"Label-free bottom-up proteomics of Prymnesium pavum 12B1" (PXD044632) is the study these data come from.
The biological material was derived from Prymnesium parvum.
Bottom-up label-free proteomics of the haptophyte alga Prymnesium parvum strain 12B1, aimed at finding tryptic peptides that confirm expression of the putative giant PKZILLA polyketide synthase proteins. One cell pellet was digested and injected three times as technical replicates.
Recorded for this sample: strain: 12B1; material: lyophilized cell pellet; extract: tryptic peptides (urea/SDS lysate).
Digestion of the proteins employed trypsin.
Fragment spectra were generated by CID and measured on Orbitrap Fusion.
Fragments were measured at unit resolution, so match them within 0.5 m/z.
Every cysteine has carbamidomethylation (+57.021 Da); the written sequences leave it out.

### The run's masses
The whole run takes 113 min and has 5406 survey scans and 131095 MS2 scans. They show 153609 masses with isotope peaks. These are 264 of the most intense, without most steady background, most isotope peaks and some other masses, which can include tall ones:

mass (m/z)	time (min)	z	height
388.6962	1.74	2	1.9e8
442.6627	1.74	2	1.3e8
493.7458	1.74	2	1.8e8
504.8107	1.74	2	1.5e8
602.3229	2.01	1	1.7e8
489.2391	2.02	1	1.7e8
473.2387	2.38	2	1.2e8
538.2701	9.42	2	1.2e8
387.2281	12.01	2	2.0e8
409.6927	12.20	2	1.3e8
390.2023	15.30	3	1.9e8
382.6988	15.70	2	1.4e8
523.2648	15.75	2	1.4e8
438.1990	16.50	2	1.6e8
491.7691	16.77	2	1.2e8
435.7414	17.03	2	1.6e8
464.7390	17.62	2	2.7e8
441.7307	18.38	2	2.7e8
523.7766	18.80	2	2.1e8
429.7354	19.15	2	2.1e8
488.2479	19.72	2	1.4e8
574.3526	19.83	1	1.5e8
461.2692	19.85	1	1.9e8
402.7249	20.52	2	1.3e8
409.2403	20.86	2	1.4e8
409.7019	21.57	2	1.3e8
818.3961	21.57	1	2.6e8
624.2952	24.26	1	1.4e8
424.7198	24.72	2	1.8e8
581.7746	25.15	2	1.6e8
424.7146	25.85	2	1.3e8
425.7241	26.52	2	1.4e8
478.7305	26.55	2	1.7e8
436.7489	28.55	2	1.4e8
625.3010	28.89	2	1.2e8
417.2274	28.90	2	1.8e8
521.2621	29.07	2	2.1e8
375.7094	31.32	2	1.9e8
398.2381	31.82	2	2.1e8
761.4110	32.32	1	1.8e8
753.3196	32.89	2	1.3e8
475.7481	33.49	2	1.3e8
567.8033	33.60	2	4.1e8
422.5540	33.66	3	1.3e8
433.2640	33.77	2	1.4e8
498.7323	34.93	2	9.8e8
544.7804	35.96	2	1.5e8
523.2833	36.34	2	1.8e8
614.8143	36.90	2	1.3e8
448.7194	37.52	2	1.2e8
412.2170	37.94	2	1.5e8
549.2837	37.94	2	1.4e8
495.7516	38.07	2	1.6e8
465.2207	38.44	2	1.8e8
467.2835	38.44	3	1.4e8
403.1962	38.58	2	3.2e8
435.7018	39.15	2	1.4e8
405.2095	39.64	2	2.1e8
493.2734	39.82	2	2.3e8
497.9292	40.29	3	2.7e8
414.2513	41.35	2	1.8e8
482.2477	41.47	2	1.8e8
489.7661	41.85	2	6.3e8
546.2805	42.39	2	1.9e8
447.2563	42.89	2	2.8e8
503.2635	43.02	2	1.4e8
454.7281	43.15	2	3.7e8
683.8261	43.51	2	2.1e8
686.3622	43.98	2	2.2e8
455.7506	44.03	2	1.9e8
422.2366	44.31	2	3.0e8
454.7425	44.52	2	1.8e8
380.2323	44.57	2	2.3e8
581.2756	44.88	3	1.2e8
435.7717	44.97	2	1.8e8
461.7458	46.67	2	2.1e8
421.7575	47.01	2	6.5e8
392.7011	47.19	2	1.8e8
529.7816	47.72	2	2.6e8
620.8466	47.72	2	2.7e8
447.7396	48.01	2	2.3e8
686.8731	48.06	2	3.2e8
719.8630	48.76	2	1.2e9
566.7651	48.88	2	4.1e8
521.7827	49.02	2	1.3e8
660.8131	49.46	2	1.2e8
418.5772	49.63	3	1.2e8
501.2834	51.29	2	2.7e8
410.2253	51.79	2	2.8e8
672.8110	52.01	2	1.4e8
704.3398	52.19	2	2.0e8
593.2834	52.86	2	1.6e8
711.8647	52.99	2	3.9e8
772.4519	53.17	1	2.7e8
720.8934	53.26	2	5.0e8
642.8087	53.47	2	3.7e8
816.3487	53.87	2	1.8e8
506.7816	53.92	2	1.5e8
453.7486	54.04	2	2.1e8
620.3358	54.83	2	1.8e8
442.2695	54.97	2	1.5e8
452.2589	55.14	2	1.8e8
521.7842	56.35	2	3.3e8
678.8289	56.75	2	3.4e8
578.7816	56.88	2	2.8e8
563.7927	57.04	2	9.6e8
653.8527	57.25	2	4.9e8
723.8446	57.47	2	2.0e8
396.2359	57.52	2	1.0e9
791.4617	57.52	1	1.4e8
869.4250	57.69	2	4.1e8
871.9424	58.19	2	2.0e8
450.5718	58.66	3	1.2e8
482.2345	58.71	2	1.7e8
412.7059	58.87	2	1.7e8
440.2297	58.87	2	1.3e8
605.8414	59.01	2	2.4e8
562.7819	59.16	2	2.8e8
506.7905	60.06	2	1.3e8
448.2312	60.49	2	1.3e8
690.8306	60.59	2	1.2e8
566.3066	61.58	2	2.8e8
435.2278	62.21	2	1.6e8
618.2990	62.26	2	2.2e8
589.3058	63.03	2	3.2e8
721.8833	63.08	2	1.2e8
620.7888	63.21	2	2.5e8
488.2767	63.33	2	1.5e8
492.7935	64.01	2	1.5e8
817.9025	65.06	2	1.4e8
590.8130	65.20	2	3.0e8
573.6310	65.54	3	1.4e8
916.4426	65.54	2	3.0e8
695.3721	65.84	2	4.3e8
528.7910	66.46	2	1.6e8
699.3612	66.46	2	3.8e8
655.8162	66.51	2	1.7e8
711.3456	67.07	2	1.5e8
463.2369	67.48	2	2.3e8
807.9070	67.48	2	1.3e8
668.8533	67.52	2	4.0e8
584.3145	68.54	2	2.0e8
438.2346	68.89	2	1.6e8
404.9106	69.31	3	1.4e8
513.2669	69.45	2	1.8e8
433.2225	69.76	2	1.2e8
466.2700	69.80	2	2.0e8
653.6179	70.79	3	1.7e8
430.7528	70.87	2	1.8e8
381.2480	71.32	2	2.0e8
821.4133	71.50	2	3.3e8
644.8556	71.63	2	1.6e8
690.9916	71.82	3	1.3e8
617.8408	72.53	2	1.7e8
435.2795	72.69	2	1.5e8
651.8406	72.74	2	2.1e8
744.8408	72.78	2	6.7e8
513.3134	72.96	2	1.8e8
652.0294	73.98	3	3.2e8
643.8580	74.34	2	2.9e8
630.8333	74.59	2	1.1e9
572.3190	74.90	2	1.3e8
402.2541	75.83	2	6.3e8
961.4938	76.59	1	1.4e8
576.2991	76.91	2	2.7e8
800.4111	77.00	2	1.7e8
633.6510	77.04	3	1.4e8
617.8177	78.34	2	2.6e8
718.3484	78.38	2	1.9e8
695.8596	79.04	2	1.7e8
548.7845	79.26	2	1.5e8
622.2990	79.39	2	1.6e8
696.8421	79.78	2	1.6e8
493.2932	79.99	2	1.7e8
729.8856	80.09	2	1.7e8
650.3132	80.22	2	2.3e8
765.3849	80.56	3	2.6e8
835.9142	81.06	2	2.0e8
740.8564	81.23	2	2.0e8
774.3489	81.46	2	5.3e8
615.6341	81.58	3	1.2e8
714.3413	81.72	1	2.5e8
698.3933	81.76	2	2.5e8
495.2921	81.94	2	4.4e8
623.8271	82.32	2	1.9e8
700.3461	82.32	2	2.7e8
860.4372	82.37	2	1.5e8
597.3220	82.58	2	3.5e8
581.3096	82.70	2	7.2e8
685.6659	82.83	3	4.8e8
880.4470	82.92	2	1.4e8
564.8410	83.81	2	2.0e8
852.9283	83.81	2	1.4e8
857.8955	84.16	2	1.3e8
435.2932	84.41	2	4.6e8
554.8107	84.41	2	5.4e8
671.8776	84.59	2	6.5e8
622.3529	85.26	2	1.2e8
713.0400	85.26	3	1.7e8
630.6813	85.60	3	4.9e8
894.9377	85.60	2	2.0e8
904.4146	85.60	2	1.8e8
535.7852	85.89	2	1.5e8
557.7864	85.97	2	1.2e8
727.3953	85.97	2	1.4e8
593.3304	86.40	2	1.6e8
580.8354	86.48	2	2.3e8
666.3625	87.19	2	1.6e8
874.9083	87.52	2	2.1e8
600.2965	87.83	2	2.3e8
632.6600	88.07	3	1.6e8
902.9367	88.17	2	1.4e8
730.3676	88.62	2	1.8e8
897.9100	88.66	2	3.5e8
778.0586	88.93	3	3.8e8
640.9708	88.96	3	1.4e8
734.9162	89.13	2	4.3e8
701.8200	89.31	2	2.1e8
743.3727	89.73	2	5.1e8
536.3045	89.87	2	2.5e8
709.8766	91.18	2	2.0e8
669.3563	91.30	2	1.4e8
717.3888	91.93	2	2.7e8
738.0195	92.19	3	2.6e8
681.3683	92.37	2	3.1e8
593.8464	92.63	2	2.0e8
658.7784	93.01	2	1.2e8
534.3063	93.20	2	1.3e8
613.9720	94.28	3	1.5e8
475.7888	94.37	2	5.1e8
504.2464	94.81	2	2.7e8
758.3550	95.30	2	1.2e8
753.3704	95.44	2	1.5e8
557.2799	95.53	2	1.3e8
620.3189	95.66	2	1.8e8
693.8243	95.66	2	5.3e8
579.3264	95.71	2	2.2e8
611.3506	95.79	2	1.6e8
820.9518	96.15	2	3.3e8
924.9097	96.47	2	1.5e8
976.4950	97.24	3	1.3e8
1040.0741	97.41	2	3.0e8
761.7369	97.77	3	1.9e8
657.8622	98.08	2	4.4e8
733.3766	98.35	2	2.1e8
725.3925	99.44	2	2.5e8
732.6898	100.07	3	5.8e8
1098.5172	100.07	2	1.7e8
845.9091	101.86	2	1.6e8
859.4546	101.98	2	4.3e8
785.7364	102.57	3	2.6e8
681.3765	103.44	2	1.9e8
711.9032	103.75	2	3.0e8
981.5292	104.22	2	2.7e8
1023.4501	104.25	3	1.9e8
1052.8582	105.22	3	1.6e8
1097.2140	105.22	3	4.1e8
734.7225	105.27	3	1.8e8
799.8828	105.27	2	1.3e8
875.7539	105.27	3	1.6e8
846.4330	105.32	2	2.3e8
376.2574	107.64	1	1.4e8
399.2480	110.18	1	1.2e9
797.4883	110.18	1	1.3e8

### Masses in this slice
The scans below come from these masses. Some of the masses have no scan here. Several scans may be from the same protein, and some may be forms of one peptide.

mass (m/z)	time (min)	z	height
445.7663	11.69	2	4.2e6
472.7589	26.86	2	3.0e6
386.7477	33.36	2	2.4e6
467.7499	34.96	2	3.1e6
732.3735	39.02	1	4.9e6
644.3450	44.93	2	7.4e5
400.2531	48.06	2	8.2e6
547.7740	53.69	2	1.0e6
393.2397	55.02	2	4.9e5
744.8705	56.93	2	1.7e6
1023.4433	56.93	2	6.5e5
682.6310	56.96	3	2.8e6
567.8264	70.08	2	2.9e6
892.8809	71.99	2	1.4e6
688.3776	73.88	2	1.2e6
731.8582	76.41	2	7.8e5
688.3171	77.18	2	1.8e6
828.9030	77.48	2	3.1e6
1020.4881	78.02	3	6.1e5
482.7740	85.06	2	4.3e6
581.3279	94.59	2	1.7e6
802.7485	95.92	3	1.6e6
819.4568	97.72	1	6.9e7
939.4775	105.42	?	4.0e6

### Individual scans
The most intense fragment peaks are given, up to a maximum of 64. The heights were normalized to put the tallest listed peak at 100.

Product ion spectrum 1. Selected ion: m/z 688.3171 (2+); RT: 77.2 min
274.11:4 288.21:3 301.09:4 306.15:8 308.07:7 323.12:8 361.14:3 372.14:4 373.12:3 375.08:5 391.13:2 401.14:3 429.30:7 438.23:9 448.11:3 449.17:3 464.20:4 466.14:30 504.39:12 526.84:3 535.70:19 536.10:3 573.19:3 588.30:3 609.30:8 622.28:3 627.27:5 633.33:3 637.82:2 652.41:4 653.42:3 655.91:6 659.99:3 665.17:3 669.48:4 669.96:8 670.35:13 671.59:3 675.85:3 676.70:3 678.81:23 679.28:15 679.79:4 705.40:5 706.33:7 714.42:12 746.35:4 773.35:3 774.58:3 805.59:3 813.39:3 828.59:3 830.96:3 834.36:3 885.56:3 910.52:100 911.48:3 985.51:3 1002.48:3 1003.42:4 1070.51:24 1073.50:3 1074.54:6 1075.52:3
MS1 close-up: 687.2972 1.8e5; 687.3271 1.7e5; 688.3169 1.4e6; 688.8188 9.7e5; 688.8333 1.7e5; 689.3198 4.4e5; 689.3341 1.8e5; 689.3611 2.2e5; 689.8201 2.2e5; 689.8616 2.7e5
Possible peptides:
- TGFCPVSYYGPK [secure]
Source protein: Uncharacterized protein (AB1Y20_018008, A0AB34JPP1)
Labelled peaks:
y3	301.09
y4	464.20
y5	627.27
y6	714.42
y7	813.39
y8	910.52
y9	1070.51
y9++	535.70
y11++	637.82
b3	306.15
b4	466.14
b3-H2O	288.21
b4-H2O	448.11
a4	438.23
y5-H2O or y10++	609.30
p-H2O++	679.28
y8 iso1	911.48

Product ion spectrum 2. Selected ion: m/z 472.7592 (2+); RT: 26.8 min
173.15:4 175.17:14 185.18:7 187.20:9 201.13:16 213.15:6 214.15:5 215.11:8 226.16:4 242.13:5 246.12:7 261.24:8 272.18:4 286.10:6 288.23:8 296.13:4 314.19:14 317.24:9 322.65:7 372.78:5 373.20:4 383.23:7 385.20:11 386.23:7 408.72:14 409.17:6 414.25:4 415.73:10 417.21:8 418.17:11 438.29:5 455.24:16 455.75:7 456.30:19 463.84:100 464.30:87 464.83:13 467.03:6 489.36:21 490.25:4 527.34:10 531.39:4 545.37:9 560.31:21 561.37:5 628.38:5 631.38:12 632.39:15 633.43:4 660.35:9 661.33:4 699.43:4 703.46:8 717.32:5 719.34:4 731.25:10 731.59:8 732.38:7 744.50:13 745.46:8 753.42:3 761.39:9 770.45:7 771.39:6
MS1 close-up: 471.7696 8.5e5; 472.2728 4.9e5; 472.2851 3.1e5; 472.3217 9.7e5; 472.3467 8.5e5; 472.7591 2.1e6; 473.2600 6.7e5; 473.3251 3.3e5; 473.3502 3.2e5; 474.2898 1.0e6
Possible peptides:
- AELAAATAAR [secure]
Source protein: Uncharacterized protein (AB1Y20_021383, A0AB34JL35)
Labelled peaks:
y1	175.17
y2	246.12
y3	317.24
y4	418.17
y5	489.36
y6	560.31
y7	631.38
y8	744.50
y8++	372.78
b2	201.13
b3	314.19
b4	385.20
b5	456.30
b6	527.34
b7	628.38
b8	699.43
b9	770.45
b3-H2O	296.13
b5-H2O	438.29
a2	173.15
p-H2O++	463.84
y5 iso1	490.25
y6 iso1	561.37

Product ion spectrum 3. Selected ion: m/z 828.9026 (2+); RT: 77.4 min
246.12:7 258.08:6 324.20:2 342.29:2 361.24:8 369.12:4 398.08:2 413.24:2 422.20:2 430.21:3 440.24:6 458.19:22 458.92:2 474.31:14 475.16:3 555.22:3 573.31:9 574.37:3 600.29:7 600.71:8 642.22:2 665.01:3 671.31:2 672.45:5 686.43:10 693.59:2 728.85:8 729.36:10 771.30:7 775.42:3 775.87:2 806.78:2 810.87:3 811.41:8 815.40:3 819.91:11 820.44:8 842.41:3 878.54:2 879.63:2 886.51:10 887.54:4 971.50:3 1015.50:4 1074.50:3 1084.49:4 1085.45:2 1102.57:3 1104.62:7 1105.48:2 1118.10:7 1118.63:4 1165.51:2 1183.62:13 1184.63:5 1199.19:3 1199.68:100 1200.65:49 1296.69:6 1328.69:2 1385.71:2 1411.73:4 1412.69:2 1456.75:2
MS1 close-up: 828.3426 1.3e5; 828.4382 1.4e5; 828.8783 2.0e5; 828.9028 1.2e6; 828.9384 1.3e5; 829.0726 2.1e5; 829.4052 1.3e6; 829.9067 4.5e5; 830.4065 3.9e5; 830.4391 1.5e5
Possible peptides:
- AEAGEPSEAELVIDAR [secure]
Source protein: 26S proteasome regulatory subunit RPN2 C-terminal domain-containing protein (AB1Y20_019480, A0AB34JV60)
Labelled peaks:
y2	246.12
y3	361.24
y4	474.31
y5	573.31
y6	686.43
y7	815.40
y8	886.51
y9	1015.50
y10	1102.57
y11	1199.68
y11++	600.29
y12	1328.69
y12++	665.01
y13	1385.71
y14	1456.75
y14++	729.36
b5	458.19
b6	555.22
b7	642.22
b8	771.30
b9	842.41
b10	971.50
b11	1084.49
b12	1183.62
b13	1296.69
b14	1411.73
b5-H2O	440.24
b12-H2O	1165.51
a5	430.21
p-H2O++	819.91
y4 iso1	475.16
y5 iso1	574.37
y8 iso1	887.54
b11 iso1	1085.45
b12 iso1	1184.63
y11 iso1	1200.65
b14 iso1	1412.69

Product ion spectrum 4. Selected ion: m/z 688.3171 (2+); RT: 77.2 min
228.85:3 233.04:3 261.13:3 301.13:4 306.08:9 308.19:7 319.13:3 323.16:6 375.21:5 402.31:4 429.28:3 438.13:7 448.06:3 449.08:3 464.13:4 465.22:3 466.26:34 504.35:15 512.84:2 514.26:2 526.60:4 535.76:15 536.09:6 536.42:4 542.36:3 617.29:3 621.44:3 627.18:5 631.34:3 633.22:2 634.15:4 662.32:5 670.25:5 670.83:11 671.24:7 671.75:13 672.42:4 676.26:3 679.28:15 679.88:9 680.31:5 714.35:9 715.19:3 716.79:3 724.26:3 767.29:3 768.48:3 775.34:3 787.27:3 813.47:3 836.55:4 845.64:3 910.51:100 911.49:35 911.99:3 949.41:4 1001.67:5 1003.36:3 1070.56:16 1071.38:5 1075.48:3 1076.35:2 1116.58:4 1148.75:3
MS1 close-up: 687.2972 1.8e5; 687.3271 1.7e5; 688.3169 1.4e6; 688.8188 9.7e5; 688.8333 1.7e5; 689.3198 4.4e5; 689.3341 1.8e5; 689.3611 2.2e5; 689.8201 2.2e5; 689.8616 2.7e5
The same precursor as scan 1 and at about the same time. The peaks in common include scan 1's b3, b4, y3, y6, y7, y8, y9 and y9++.
Possible peptides:
- TGFCPVSYYGPK [secure]
Source protein: Uncharacterized protein (AB1Y20_018008, A0AB34JPP1)
Labelled peaks:
y3	301.13
y6	714.35
y7	813.47
y8	910.51
y9	1070.56
y9++	535.76
b3	306.08
b4	466.26
b6	662.32
b9	1075.48
a4	438.13
p-H2O++	679.28
y6 iso1	715.19
y8 iso1	911.49
y9 iso1	1071.38

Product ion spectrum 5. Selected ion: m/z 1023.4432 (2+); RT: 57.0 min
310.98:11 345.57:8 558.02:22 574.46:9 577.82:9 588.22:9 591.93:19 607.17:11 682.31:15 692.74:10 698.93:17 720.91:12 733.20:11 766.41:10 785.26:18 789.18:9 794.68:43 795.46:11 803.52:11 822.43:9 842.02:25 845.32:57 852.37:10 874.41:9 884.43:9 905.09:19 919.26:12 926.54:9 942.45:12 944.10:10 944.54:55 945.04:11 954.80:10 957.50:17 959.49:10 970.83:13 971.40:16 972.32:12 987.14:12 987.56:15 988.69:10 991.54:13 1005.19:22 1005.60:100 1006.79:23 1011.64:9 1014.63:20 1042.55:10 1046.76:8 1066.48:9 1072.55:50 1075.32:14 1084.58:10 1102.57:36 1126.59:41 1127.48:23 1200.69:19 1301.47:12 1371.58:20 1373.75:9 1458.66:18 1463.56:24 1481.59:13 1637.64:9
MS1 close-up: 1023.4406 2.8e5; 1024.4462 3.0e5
Possible peptides:
- [Acetyl]-ADDDEEEKKVYSYEGAR [secure]
Source protein: Uncharacterized protein (AB1Y20_018008, A0AB34JPP1)
Labelled peaks:
y6	682.31
y7	845.32
y8	944.54
y9	1072.55
y10	1200.69
y12	1458.66
y13++	794.68
b5	588.22
b9	1102.57
y8-H2O	926.54
b9-H2O	1084.58
p-H2O++	1014.63

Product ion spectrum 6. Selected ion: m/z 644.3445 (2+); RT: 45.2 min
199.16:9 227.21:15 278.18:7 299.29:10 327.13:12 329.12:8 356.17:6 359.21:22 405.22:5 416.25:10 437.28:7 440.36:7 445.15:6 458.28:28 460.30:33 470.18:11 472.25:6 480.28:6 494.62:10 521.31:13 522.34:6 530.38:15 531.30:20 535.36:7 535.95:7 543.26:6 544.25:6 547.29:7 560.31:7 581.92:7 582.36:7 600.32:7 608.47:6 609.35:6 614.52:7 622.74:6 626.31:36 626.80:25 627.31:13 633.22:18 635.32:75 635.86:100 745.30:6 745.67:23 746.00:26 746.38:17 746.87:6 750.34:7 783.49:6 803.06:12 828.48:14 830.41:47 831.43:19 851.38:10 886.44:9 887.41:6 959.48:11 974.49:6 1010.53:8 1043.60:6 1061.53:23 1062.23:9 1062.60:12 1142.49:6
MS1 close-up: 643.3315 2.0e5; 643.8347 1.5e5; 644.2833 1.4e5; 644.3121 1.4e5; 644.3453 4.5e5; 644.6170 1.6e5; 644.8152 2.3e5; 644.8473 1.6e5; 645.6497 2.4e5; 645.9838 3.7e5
Possible peptides:
- LLSGSPSSVTPSR [favoured]
Source protein: Alpha-type protein kinase domain-containing protein (AB1Y20_007576, A0AB34IWG2), if the peptide is right
Labelled peaks:
y3	359.21
y4	460.30
y8	830.41
y10	974.49
y11	1061.53
y11++	531.30
b2	227.21
b5	458.28
b9	828.48
y11-H2O	1043.60
b5-H2O	440.36
a2	199.16
p-H2O++	635.32
y8 iso1	831.43

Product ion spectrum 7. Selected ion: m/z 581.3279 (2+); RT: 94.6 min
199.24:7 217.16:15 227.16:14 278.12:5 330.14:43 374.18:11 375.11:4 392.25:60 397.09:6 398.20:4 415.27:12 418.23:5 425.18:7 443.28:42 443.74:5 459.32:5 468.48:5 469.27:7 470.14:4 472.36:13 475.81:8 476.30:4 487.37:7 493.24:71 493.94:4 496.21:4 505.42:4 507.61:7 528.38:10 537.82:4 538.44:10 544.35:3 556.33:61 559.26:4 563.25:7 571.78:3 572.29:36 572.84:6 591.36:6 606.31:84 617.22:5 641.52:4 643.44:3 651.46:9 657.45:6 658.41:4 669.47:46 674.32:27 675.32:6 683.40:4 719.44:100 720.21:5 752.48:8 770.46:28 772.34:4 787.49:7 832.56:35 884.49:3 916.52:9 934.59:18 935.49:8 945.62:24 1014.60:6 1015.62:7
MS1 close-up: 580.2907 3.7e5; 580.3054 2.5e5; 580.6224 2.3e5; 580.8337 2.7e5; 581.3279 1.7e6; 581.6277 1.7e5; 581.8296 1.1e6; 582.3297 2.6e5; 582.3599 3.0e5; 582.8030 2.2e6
Possible peptides:
- TDLLLLTNMK [secure]
Source protein: 26S proteasome regulatory subunit RPN2 C-terminal domain-containing protein (AB1Y20_019480, A0AB34JV60)
Labelled peaks:
y2	278.12
y3	392.25
y4	493.24
y5	606.31
y6	719.44
y7	832.56
y8	945.62
b2	217.16
b3	330.14
b4	443.28
b5	556.33
b6	669.47
b7	770.46
b8	884.49
b9	1015.62
y3-H2O	374.18
y4-NH3	476.30
b2-H2O	199.24
b4-H2O	425.18
b5-H2O	538.44
b6-H2O	651.46
b7-H2O	752.48
a4	415.27
a5	528.38
p-H2O++	572.29

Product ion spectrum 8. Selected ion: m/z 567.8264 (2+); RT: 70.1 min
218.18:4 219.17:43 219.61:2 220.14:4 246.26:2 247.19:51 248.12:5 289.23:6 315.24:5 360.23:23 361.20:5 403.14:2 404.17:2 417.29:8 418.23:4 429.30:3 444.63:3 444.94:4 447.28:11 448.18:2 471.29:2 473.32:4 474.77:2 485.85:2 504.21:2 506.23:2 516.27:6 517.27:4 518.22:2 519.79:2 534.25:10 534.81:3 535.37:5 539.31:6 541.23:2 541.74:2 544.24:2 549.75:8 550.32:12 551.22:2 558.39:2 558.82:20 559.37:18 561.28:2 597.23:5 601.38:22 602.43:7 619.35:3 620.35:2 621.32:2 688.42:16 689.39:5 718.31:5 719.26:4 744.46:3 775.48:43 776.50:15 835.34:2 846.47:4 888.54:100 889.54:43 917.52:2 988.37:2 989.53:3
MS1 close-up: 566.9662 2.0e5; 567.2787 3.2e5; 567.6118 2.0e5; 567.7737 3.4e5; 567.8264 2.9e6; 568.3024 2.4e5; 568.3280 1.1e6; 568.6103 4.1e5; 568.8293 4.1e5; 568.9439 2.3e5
Possible peptides:
- FVLSSGAIAAAK [secure]
Source protein: Uncharacterized protein (AB1Y20_018008, A0AB34JPP1)
Labelled peaks:
y2	218.18
y3	289.23
y5	473.32
y7	601.38
y8	688.42
y9	775.48
y10	888.54
b2	247.19
b4	447.28
b5	534.25
b9	846.47
b10	917.52
b4-H2O	429.30
b5-H2O	516.27
a2	219.17
a5	506.23
y4 or b3	360.23
p-H2O++	558.82
b4 iso1	448.18
y7 iso1	602.43
y8 iso1	689.39
y9 iso1	776.50
y10 iso1	889.54

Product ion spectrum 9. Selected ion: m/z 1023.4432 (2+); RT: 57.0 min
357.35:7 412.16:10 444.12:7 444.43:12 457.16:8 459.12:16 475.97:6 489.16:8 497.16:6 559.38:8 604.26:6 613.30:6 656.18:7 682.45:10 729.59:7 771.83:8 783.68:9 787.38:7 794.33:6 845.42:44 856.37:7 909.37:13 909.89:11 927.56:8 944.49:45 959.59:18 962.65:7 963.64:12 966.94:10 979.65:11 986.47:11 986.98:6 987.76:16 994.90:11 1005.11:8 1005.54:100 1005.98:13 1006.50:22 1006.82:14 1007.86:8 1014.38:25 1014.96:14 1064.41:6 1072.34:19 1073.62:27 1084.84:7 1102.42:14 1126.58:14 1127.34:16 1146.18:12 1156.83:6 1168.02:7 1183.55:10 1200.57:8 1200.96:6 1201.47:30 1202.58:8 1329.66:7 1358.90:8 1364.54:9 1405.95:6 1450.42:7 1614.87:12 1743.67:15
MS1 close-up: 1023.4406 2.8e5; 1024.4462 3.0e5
Same precursor as scan 5 and at about the same time. The peaks in common include scan 5's b9, y7, y8, y10 and y13++.
Possible peptides:
- [Acetyl]-ADDDEEEKKVYSYEGAR [secure]
Source protein: Uncharacterized protein (AB1Y20_018008, A0AB34JPP1)
Labelled peaks:
y7	845.42
y8	944.49
y10	1200.57
y11	1329.66
y13++	794.33
y15++	909.37
y16++	966.94
b4	459.12
b9	1102.42
b10	1201.47
b11	1364.54
b14	1743.67
y10-NH3 or b10-H2O	1183.55
p-H2O++	1014.38
b10 iso1	1202.58

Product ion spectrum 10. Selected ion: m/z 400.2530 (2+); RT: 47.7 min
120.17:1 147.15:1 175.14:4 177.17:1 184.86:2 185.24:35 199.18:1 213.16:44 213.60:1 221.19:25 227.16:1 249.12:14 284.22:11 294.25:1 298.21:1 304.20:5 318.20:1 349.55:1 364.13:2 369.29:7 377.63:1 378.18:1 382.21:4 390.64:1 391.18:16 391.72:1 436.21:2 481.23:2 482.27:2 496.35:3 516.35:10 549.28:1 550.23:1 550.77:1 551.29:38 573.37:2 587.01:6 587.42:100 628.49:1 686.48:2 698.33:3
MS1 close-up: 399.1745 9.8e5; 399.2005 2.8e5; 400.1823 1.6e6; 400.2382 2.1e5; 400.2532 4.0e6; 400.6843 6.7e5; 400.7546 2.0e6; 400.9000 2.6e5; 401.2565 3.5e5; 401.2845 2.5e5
Possible peptides:
- LVALVER [favoured]
Source protein: 26S proteasome regulatory subunit RPN2 C-terminal domain-containing protein (AB1Y20_019480, A0AB34JV60), if the peptide is right
Labelled peaks:
y1	175.14
y2	304.20
y4	516.35
y5	587.42
y6	686.48
b2	213.16
b3	284.22
b5	496.35
a2	185.24
a4	369.29
p-H2O++	391.18

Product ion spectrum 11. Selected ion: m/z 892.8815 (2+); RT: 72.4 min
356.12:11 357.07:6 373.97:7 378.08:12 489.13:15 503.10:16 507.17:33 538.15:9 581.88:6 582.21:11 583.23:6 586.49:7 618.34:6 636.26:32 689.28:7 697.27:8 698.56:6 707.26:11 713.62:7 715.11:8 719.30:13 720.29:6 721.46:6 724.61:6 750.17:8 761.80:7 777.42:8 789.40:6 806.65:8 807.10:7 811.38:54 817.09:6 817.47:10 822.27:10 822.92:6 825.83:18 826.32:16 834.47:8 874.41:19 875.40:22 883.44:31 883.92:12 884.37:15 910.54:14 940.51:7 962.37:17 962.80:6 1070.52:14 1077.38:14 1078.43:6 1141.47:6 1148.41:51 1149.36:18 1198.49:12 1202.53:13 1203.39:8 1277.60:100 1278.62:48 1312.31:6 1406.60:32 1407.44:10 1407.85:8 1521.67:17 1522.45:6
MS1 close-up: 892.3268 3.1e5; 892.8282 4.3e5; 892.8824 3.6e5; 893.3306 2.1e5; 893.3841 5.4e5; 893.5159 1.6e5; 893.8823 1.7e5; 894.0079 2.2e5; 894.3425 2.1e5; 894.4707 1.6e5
Possible peptides:
- ATWNNGACVSGEFTDR [secure]
Source protein: Uncharacterized protein (AB1Y20_018008, A0AB34JPP1)
Labelled peaks:
y7	811.38
y8	910.54
y9	1070.52
y10	1141.47
y11	1198.49
y14++	807.10
b8	875.40
y6-NH3	707.26
b7-H2O	697.27
p-H2O++	883.44

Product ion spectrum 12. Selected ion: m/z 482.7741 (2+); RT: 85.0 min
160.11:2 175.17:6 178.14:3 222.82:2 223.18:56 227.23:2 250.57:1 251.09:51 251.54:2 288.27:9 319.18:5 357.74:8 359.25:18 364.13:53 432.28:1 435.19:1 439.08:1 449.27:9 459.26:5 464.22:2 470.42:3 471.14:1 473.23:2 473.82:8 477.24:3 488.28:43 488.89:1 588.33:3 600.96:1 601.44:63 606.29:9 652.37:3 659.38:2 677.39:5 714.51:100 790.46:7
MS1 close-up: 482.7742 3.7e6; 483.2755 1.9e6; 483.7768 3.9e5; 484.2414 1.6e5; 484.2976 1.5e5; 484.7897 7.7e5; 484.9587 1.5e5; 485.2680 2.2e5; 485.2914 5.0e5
Possible peptides:
- SYLLEALR [secure]
Source protein: 26S proteasome regulatory subunit RPN2 C-terminal domain-containing protein (AB1Y20_019480, A0AB34JV60)
Labelled peaks:
y1	175.17
y2	288.27
y3	359.25
y4	488.28
y5	601.44
y6	714.51
y6++	357.74
b2	251.09
b3	364.13
b4	477.24
b5	606.29
b6	677.39
b7	790.46
y4-H2O	470.42
b4-H2O	459.26
b5-H2O	588.33
b6-H2O	659.38
a2	223.18
a4	449.27
p-H2O++	473.82

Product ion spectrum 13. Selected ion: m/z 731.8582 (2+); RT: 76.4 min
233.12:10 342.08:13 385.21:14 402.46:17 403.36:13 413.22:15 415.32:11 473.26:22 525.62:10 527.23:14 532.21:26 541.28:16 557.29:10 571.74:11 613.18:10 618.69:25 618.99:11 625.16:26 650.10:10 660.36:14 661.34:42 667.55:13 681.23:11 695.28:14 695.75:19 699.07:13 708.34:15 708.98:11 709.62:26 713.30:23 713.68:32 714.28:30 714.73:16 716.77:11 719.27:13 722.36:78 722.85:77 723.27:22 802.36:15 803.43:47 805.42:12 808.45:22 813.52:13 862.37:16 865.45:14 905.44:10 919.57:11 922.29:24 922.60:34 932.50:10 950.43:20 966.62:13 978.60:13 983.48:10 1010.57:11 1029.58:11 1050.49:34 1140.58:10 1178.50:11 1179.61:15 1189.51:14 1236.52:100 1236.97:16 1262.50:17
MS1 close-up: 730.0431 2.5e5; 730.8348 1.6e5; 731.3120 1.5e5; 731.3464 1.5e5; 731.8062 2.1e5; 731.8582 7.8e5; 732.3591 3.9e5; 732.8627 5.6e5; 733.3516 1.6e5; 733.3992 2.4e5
Possible peptides:
- LIGEQNFEEEVR [secure]
Source protein: RNA helicase (AB1Y20_000255, A0AB34K8I4)
Labelled peaks:
y4	532.21
y5	661.34
y6	808.45
y7	922.60
y8	1050.49
y9	1179.61
y10	1236.52
y10++	618.99
b4	413.22
b5	541.28
b7	802.36
b10	1189.51
y7-NH3	905.44
a4 or y3-H2O	385.21
p-H2O++	722.36

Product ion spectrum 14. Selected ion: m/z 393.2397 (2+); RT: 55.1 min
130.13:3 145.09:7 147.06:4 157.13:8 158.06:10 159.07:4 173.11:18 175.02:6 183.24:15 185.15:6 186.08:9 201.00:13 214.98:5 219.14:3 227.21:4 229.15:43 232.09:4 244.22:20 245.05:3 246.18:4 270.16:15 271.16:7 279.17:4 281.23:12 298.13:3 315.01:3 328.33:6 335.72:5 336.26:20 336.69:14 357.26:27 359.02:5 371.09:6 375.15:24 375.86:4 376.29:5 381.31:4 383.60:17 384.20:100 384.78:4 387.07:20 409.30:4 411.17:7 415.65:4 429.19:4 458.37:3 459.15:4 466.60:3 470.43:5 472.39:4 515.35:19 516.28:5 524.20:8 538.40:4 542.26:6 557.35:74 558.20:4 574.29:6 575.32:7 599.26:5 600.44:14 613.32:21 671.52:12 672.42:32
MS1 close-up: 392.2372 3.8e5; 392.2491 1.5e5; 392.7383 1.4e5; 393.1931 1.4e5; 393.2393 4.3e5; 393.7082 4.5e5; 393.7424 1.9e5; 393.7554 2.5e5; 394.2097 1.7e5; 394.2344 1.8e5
Possible peptides:
- LDSILPK [secure]
Source protein: Methyltransferase FkbM domain-containing protein (AB1Y20_009421, A0AB34K5M9)
Labelled peaks:
y1	147.06
y2	244.22
y3	357.26
y4	470.43
y5	557.35
y6	672.42
y6++	336.69
b2	229.15
b4	429.19
b5	542.26
y1-NH3	130.13
y2-NH3	227.21
b3-H2O	298.13
b4-H2O	411.17
a2	201.00
p-H2O++	384.20
y5 iso1	558.20

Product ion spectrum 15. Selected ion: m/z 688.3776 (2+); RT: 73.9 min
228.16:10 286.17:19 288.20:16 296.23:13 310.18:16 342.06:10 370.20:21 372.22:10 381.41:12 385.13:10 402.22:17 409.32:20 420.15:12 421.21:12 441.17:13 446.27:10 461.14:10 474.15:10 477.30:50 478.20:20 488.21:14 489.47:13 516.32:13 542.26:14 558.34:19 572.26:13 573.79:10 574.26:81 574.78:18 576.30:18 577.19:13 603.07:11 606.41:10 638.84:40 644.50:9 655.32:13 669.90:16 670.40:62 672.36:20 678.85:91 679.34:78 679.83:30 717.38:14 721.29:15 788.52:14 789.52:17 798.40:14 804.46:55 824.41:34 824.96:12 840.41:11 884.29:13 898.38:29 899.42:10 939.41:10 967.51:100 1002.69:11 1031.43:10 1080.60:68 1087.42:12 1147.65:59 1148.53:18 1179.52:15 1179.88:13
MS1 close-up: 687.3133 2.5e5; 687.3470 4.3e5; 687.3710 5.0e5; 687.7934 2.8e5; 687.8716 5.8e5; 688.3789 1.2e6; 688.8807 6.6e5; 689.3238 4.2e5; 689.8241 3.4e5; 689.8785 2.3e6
Possible peptides:
- VPVIYSENSIVR [secure]
Source protein: Polycystin cation channel PKD1/PKD2 domain-containing protein (AB1Y20_019023, A0AB34JPU6)
Labelled peaks:
y4	474.15
y6	717.38
y7	804.46
y8	967.51
y9	1080.60
y10	1179.52
y11++	638.84
b3	296.23
b4	409.32
b5	572.26
b7	788.52
y3-NH3	370.20
a4	381.41
p-H2O++	679.34

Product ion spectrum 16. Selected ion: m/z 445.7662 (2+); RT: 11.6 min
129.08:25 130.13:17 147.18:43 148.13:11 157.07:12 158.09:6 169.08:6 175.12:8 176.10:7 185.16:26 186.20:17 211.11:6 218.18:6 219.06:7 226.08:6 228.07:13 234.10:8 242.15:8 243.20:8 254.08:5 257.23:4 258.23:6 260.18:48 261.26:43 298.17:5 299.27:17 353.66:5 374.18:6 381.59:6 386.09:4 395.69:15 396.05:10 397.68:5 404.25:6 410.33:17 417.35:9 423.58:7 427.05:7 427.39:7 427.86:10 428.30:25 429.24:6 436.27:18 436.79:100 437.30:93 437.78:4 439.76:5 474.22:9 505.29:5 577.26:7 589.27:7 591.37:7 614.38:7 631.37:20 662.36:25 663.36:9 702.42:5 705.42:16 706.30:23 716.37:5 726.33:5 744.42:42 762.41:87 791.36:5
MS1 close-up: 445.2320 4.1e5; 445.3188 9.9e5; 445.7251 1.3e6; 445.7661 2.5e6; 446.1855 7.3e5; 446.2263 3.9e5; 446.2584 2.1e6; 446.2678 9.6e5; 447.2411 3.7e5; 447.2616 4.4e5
Possible peptides:
- KGSISSAIK [secure]
Source protein: 26S proteasome regulatory subunit RPN2 C-terminal domain-containing protein (AB1Y20_019480, A0AB34JV60)
Labelled peaks:
y1	147.18
y2	260.18
y5	505.29
y7	705.42
y8	762.41
b7	631.37
b8	744.42
y1-H2O	129.08
y2-H2O	242.15
b2-NH3	169.08
b7-NH3	614.38
b8-H2O	726.33
p-H2O++	436.79

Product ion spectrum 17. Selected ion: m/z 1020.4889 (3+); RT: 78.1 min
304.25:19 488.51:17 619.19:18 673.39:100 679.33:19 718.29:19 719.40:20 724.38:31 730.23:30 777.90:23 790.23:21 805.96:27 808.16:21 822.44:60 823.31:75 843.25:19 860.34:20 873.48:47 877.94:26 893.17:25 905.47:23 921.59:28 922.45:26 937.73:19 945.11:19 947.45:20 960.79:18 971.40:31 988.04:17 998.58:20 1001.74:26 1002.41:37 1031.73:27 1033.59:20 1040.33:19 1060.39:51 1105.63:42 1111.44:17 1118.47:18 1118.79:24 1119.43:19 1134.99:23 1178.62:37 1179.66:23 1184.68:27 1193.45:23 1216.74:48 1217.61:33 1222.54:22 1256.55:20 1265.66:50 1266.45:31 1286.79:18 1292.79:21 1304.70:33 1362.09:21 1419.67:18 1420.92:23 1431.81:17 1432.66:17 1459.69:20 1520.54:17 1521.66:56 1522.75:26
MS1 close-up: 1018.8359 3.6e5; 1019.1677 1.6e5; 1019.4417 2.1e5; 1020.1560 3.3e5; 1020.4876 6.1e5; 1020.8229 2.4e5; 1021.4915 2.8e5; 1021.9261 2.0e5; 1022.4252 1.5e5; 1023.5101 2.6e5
Possible peptides:
- AEISGAPAPVGKDEGM[Oxidation]EVDASSATVGQLAER at M+1 [probable]
Source protein: 26S proteasome regulatory subunit RPN2 C-terminal domain-containing protein (AB1Y20_019480, A0AB34JV60)
Labelled peaks:
y2	304.25
y4	488.51
y6	673.39
y8	873.48
y10	1031.73
y11	1118.79
y13	1304.70
y25++	1265.66
b18++	877.94
b20++	971.40
b26++	1222.54
y29-H2O++	1420.92
b8-H2O	679.33
b25-H2O++	1184.68
b25++ or b13	1193.45

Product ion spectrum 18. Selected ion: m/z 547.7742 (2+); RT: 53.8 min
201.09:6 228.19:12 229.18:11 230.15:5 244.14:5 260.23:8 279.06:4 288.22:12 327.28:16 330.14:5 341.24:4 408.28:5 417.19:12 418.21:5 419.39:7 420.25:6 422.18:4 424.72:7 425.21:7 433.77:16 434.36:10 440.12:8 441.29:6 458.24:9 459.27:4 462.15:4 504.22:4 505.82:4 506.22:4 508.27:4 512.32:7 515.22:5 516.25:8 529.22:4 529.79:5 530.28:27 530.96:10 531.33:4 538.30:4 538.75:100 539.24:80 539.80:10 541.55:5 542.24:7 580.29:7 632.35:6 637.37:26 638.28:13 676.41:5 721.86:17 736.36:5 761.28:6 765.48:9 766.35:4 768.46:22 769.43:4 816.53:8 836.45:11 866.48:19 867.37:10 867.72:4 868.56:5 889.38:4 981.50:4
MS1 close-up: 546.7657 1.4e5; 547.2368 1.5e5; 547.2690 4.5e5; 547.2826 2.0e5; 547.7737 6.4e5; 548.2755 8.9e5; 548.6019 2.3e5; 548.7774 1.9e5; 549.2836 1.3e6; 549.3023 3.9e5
Possible peptides:
- IDTQGYELR [secure]
Source protein: Methyltransferase FkbM domain-containing protein (AB1Y20_009421, A0AB34K5M9)
Labelled peaks:
y2	288.22
y3	417.19
y4	580.29
y5	637.37
y6	765.48
y7	866.48
y7++	433.77
y8	981.50
b2	229.18
b3	330.14
b4	458.24
b5	515.22
a2	201.09
p-H2O++	538.75
y3 iso1	418.21
b4 iso1	459.27
y5 iso1	638.28
y6 iso1	766.35
y7 iso1	867.37

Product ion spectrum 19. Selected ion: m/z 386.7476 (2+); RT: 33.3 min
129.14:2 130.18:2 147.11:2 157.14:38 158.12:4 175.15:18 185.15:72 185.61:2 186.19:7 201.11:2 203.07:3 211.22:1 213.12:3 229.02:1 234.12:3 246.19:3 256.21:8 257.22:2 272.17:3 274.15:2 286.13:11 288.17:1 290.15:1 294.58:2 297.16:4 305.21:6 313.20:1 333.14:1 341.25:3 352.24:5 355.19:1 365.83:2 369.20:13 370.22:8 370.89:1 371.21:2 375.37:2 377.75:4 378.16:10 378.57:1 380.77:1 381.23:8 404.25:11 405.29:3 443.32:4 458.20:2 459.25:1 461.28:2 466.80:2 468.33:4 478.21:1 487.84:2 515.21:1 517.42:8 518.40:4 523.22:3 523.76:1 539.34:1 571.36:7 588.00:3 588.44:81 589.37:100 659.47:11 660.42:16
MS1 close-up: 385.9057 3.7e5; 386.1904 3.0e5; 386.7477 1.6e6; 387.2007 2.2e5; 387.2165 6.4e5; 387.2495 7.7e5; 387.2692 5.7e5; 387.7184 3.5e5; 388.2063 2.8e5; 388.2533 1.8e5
Possible peptides:
- LAALVASK [secure]
Source protein: 26S proteasome regulatory subunit RPN2 C-terminal domain-containing protein (AB1Y20_019480, A0AB34JV60)
Labelled peaks:
y1	147.11
y2	234.12
y3	305.21
y4	404.25
y5	517.42
y6	588.44
y7	659.47
b2	185.15
b3	256.21
b4	369.20
b5	468.33
y1-H2O	129.14
y6-NH3	571.36
a2	157.14
a4	341.25
y4 iso1	405.29

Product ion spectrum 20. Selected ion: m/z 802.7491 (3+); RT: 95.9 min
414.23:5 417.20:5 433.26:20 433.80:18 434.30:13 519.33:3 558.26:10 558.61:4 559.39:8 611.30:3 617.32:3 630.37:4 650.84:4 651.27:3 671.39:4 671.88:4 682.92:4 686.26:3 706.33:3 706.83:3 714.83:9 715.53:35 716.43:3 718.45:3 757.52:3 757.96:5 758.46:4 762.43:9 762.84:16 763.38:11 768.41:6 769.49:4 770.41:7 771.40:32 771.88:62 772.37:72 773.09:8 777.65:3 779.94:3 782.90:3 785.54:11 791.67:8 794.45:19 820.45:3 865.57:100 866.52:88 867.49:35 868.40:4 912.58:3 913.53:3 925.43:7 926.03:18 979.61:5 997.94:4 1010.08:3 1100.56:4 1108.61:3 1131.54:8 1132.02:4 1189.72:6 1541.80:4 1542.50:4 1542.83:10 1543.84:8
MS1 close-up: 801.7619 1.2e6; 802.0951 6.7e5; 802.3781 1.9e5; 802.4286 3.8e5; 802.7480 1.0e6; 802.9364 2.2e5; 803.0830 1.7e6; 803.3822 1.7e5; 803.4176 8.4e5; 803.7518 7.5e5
Possible peptides:
- TVWTRPEGTAAEELPPLPAGWK [probable]
Source protein: Uncharacterized protein (AB1Y20_010016, A0AB34K3R1)
Labelled peaks:
y5	558.26
y6	671.39
y7	768.41
y8	865.57
y8++	433.26
b13++	714.83
b14	1541.80
b14++	771.88
b14-H2O++	762.43
y7 iso1	769.49

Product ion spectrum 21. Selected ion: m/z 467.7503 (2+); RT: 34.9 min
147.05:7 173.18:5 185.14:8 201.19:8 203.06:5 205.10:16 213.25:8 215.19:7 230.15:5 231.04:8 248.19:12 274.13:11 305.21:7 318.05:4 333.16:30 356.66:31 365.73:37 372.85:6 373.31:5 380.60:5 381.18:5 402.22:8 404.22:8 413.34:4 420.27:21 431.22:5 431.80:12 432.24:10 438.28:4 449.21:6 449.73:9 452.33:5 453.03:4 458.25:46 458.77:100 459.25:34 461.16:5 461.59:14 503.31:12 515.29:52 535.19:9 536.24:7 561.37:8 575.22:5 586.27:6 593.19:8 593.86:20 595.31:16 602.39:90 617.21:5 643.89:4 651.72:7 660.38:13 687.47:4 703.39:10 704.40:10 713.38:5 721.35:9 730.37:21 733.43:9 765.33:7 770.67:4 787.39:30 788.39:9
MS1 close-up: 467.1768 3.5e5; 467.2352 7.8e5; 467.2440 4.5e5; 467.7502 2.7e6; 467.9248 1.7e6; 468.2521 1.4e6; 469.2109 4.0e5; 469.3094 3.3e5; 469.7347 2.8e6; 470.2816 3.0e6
Possible peptides:
- FGQSGPLTK [secure]
Source protein: Uncharacterized protein (AB1Y20_010016, A0AB34K3R1)
Labelled peaks:
y1	147.05
y2	248.19
y4	458.25
y5	515.29
y6	602.39
y7	730.37
y7++	365.73
y8	787.39
b2	205.10
b3	333.16
b4	420.27
b7	687.47
y2-NH3	231.04
y7-NH3	713.38
b4-H2O	402.22
a3	305.21
a5	449.21
p-H2O++	458.77

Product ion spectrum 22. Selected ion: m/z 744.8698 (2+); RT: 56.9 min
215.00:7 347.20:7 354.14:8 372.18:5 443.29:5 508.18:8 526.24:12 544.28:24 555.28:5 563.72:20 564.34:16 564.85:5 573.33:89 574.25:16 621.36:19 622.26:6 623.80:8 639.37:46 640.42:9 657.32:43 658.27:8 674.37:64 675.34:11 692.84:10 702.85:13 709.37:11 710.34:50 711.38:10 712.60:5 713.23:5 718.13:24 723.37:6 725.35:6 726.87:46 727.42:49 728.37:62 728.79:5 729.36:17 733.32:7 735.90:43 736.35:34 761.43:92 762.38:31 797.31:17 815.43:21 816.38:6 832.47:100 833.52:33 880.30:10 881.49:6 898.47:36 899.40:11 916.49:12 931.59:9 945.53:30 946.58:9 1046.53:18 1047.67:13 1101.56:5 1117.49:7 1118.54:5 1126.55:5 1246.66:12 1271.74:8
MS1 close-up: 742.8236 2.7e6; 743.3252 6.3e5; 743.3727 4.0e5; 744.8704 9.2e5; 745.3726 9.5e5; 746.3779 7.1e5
Possible peptides:
- EIEATLASTPEEAK [secure]
Source protein: Glycolipid transfer protein domain-containing protein (AB1Y20_002673, A0AB34JBP8)
Labelled peaks:
y3	347.20
y5	573.33
y6	674.37
y7	761.43
y8	832.47
y9	945.53
y10	1046.53
y11	1117.49
y12	1246.66
y12++	623.80
b3	372.18
b4	443.29
b5	544.28
b6	657.32
b7	728.37
b8	815.43
b9	916.49
b12	1271.74
y5-H2O	555.28
b3-H2O	354.14
b5-H2O	526.24
b6-H2O	639.37
b7-H2O	710.34
b9-H2O	898.47
p-H2O++	735.90
y5 iso1	574.25
b6-H2O iso1	640.42
b6 iso1	658.27
y6 iso1	675.34
b7-H2O iso1	711.38
y7 iso1	762.38
b8 iso1	816.38
y8 iso1	833.52
b9-H2O iso1	899.40
y9 iso1	946.58
y10 iso1	1047.67
y11 iso1	1118.54

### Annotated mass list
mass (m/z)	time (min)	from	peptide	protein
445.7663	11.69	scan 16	KGSISSAIK	26S proteasome regulatory subunit RPN2 C-terminal domain-containing protein (A0AB34JV60)
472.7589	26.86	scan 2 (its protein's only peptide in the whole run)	AELAAATAAR	Uncharacterized protein (A0AB34JL35) (rests on one peptide)
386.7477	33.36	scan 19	LAALVASK	26S proteasome regulatory subunit RPN2 C-terminal domain-containing protein (A0AB34JV60)
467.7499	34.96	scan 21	FGQSGPLTK	Uncharacterized protein (A0AB34K3R1)
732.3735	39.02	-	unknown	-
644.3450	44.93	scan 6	LLSGSPSSVTPSR (uncertain)	Alpha-type protein kinase domain-containing protein (A0AB34IWG2), if the peptide is right
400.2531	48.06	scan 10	LVALVER (uncertain)	26S proteasome regulatory subunit RPN2 C-terminal domain-containing protein (A0AB34JV60), if the peptide is right
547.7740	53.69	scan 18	IDTQGYELR	Methyltransferase FkbM domain-containing protein (A0AB34K5M9)
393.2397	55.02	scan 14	LDSILPK	Methyltransferase FkbM domain-containing protein (A0AB34K5M9)
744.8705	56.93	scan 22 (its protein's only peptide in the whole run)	EIEATLASTPEEAK	Glycolipid transfer protein domain-containing protein (A0AB34JBP8) (rests on one peptide)
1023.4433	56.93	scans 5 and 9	[Acetyl]-ADDDEEEKKVYSYEGAR	Uncharacterized protein (A0AB34JPP1)
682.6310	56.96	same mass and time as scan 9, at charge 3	[Acetyl]-ADDDEEEKKVYSYEGAR	Uncharacterized protein (A0AB34JPP1)
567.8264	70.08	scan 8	FVLSSGAIAAAK	Uncharacterized protein (A0AB34JPP1)
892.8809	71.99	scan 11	ATWNNGACVSGEFTDR	Uncharacterized protein (A0AB34JPP1)
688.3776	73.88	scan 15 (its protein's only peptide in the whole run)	VPVIYSENSIVR	Polycystin cation channel PKD1/PKD2 domain-containing protein (A0AB34JPU6) (rests on one peptide)
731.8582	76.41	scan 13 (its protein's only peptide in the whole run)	LIGEQNFEEEVR	RNA helicase (A0AB34K8I4) (rests on one peptide)
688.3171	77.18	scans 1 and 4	TGFCPVSYYGPK	Uncharacterized protein (A0AB34JPP1)
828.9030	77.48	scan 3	AEAGEPSEAELVIDAR	26S proteasome regulatory subunit RPN2 C-terminal domain-containing protein (A0AB34JV60)
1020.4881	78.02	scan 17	AEISGAPAPVGKDEGM[Oxidation]EVDASSATVGQLAER at M+1	26S proteasome regulatory subunit RPN2 C-terminal domain-containing protein (A0AB34JV60)
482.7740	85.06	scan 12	SYLLEALR	26S proteasome regulatory subunit RPN2 C-terminal domain-containing protein (A0AB34JV60)
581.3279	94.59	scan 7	TDLLLLTNMK	26S proteasome regulatory subunit RPN2 C-terminal domain-containing protein (A0AB34JV60)
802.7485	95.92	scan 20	TVWTRPEGTAAEELPPLPAGWK	Uncharacterized protein (A0AB34K3R1)
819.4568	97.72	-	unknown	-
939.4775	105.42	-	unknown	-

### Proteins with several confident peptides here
- Scans 1, 4, 5, 8, 9 and 11: 4 peptides of Uncharacterized protein (AB1Y20_018008, A0AB34JPP1). These scans cover residues 2-18, 169-184, 208-219 and 229-240 of its 345 residues.
- Scans 3, 7, 12, 16, 17 and 19: 6 peptides of 26S proteasome regulatory subunit RPN2 C-terminal domain-containing protein (AB1Y20_019480, A0AB34JV60). These scans cover residues 67-74, 130-145, 364-373, 477-484 and 906-945 of its 1059 residues. Scan 10 may belong here too.
- Scans 14 and 18: 2 peptides of Methyltransferase FkbM domain-containing protein (AB1Y20_009421, A0AB34K5M9). These scans cover residues 188-194 and 204-212 of its 376 residues.
- Scans 20 and 21: 2 peptides of Uncharacterized protein (AB1Y20_010016, A0AB34K3R1). These scans cover residues 104-112 and 253-274 of its 443 residues.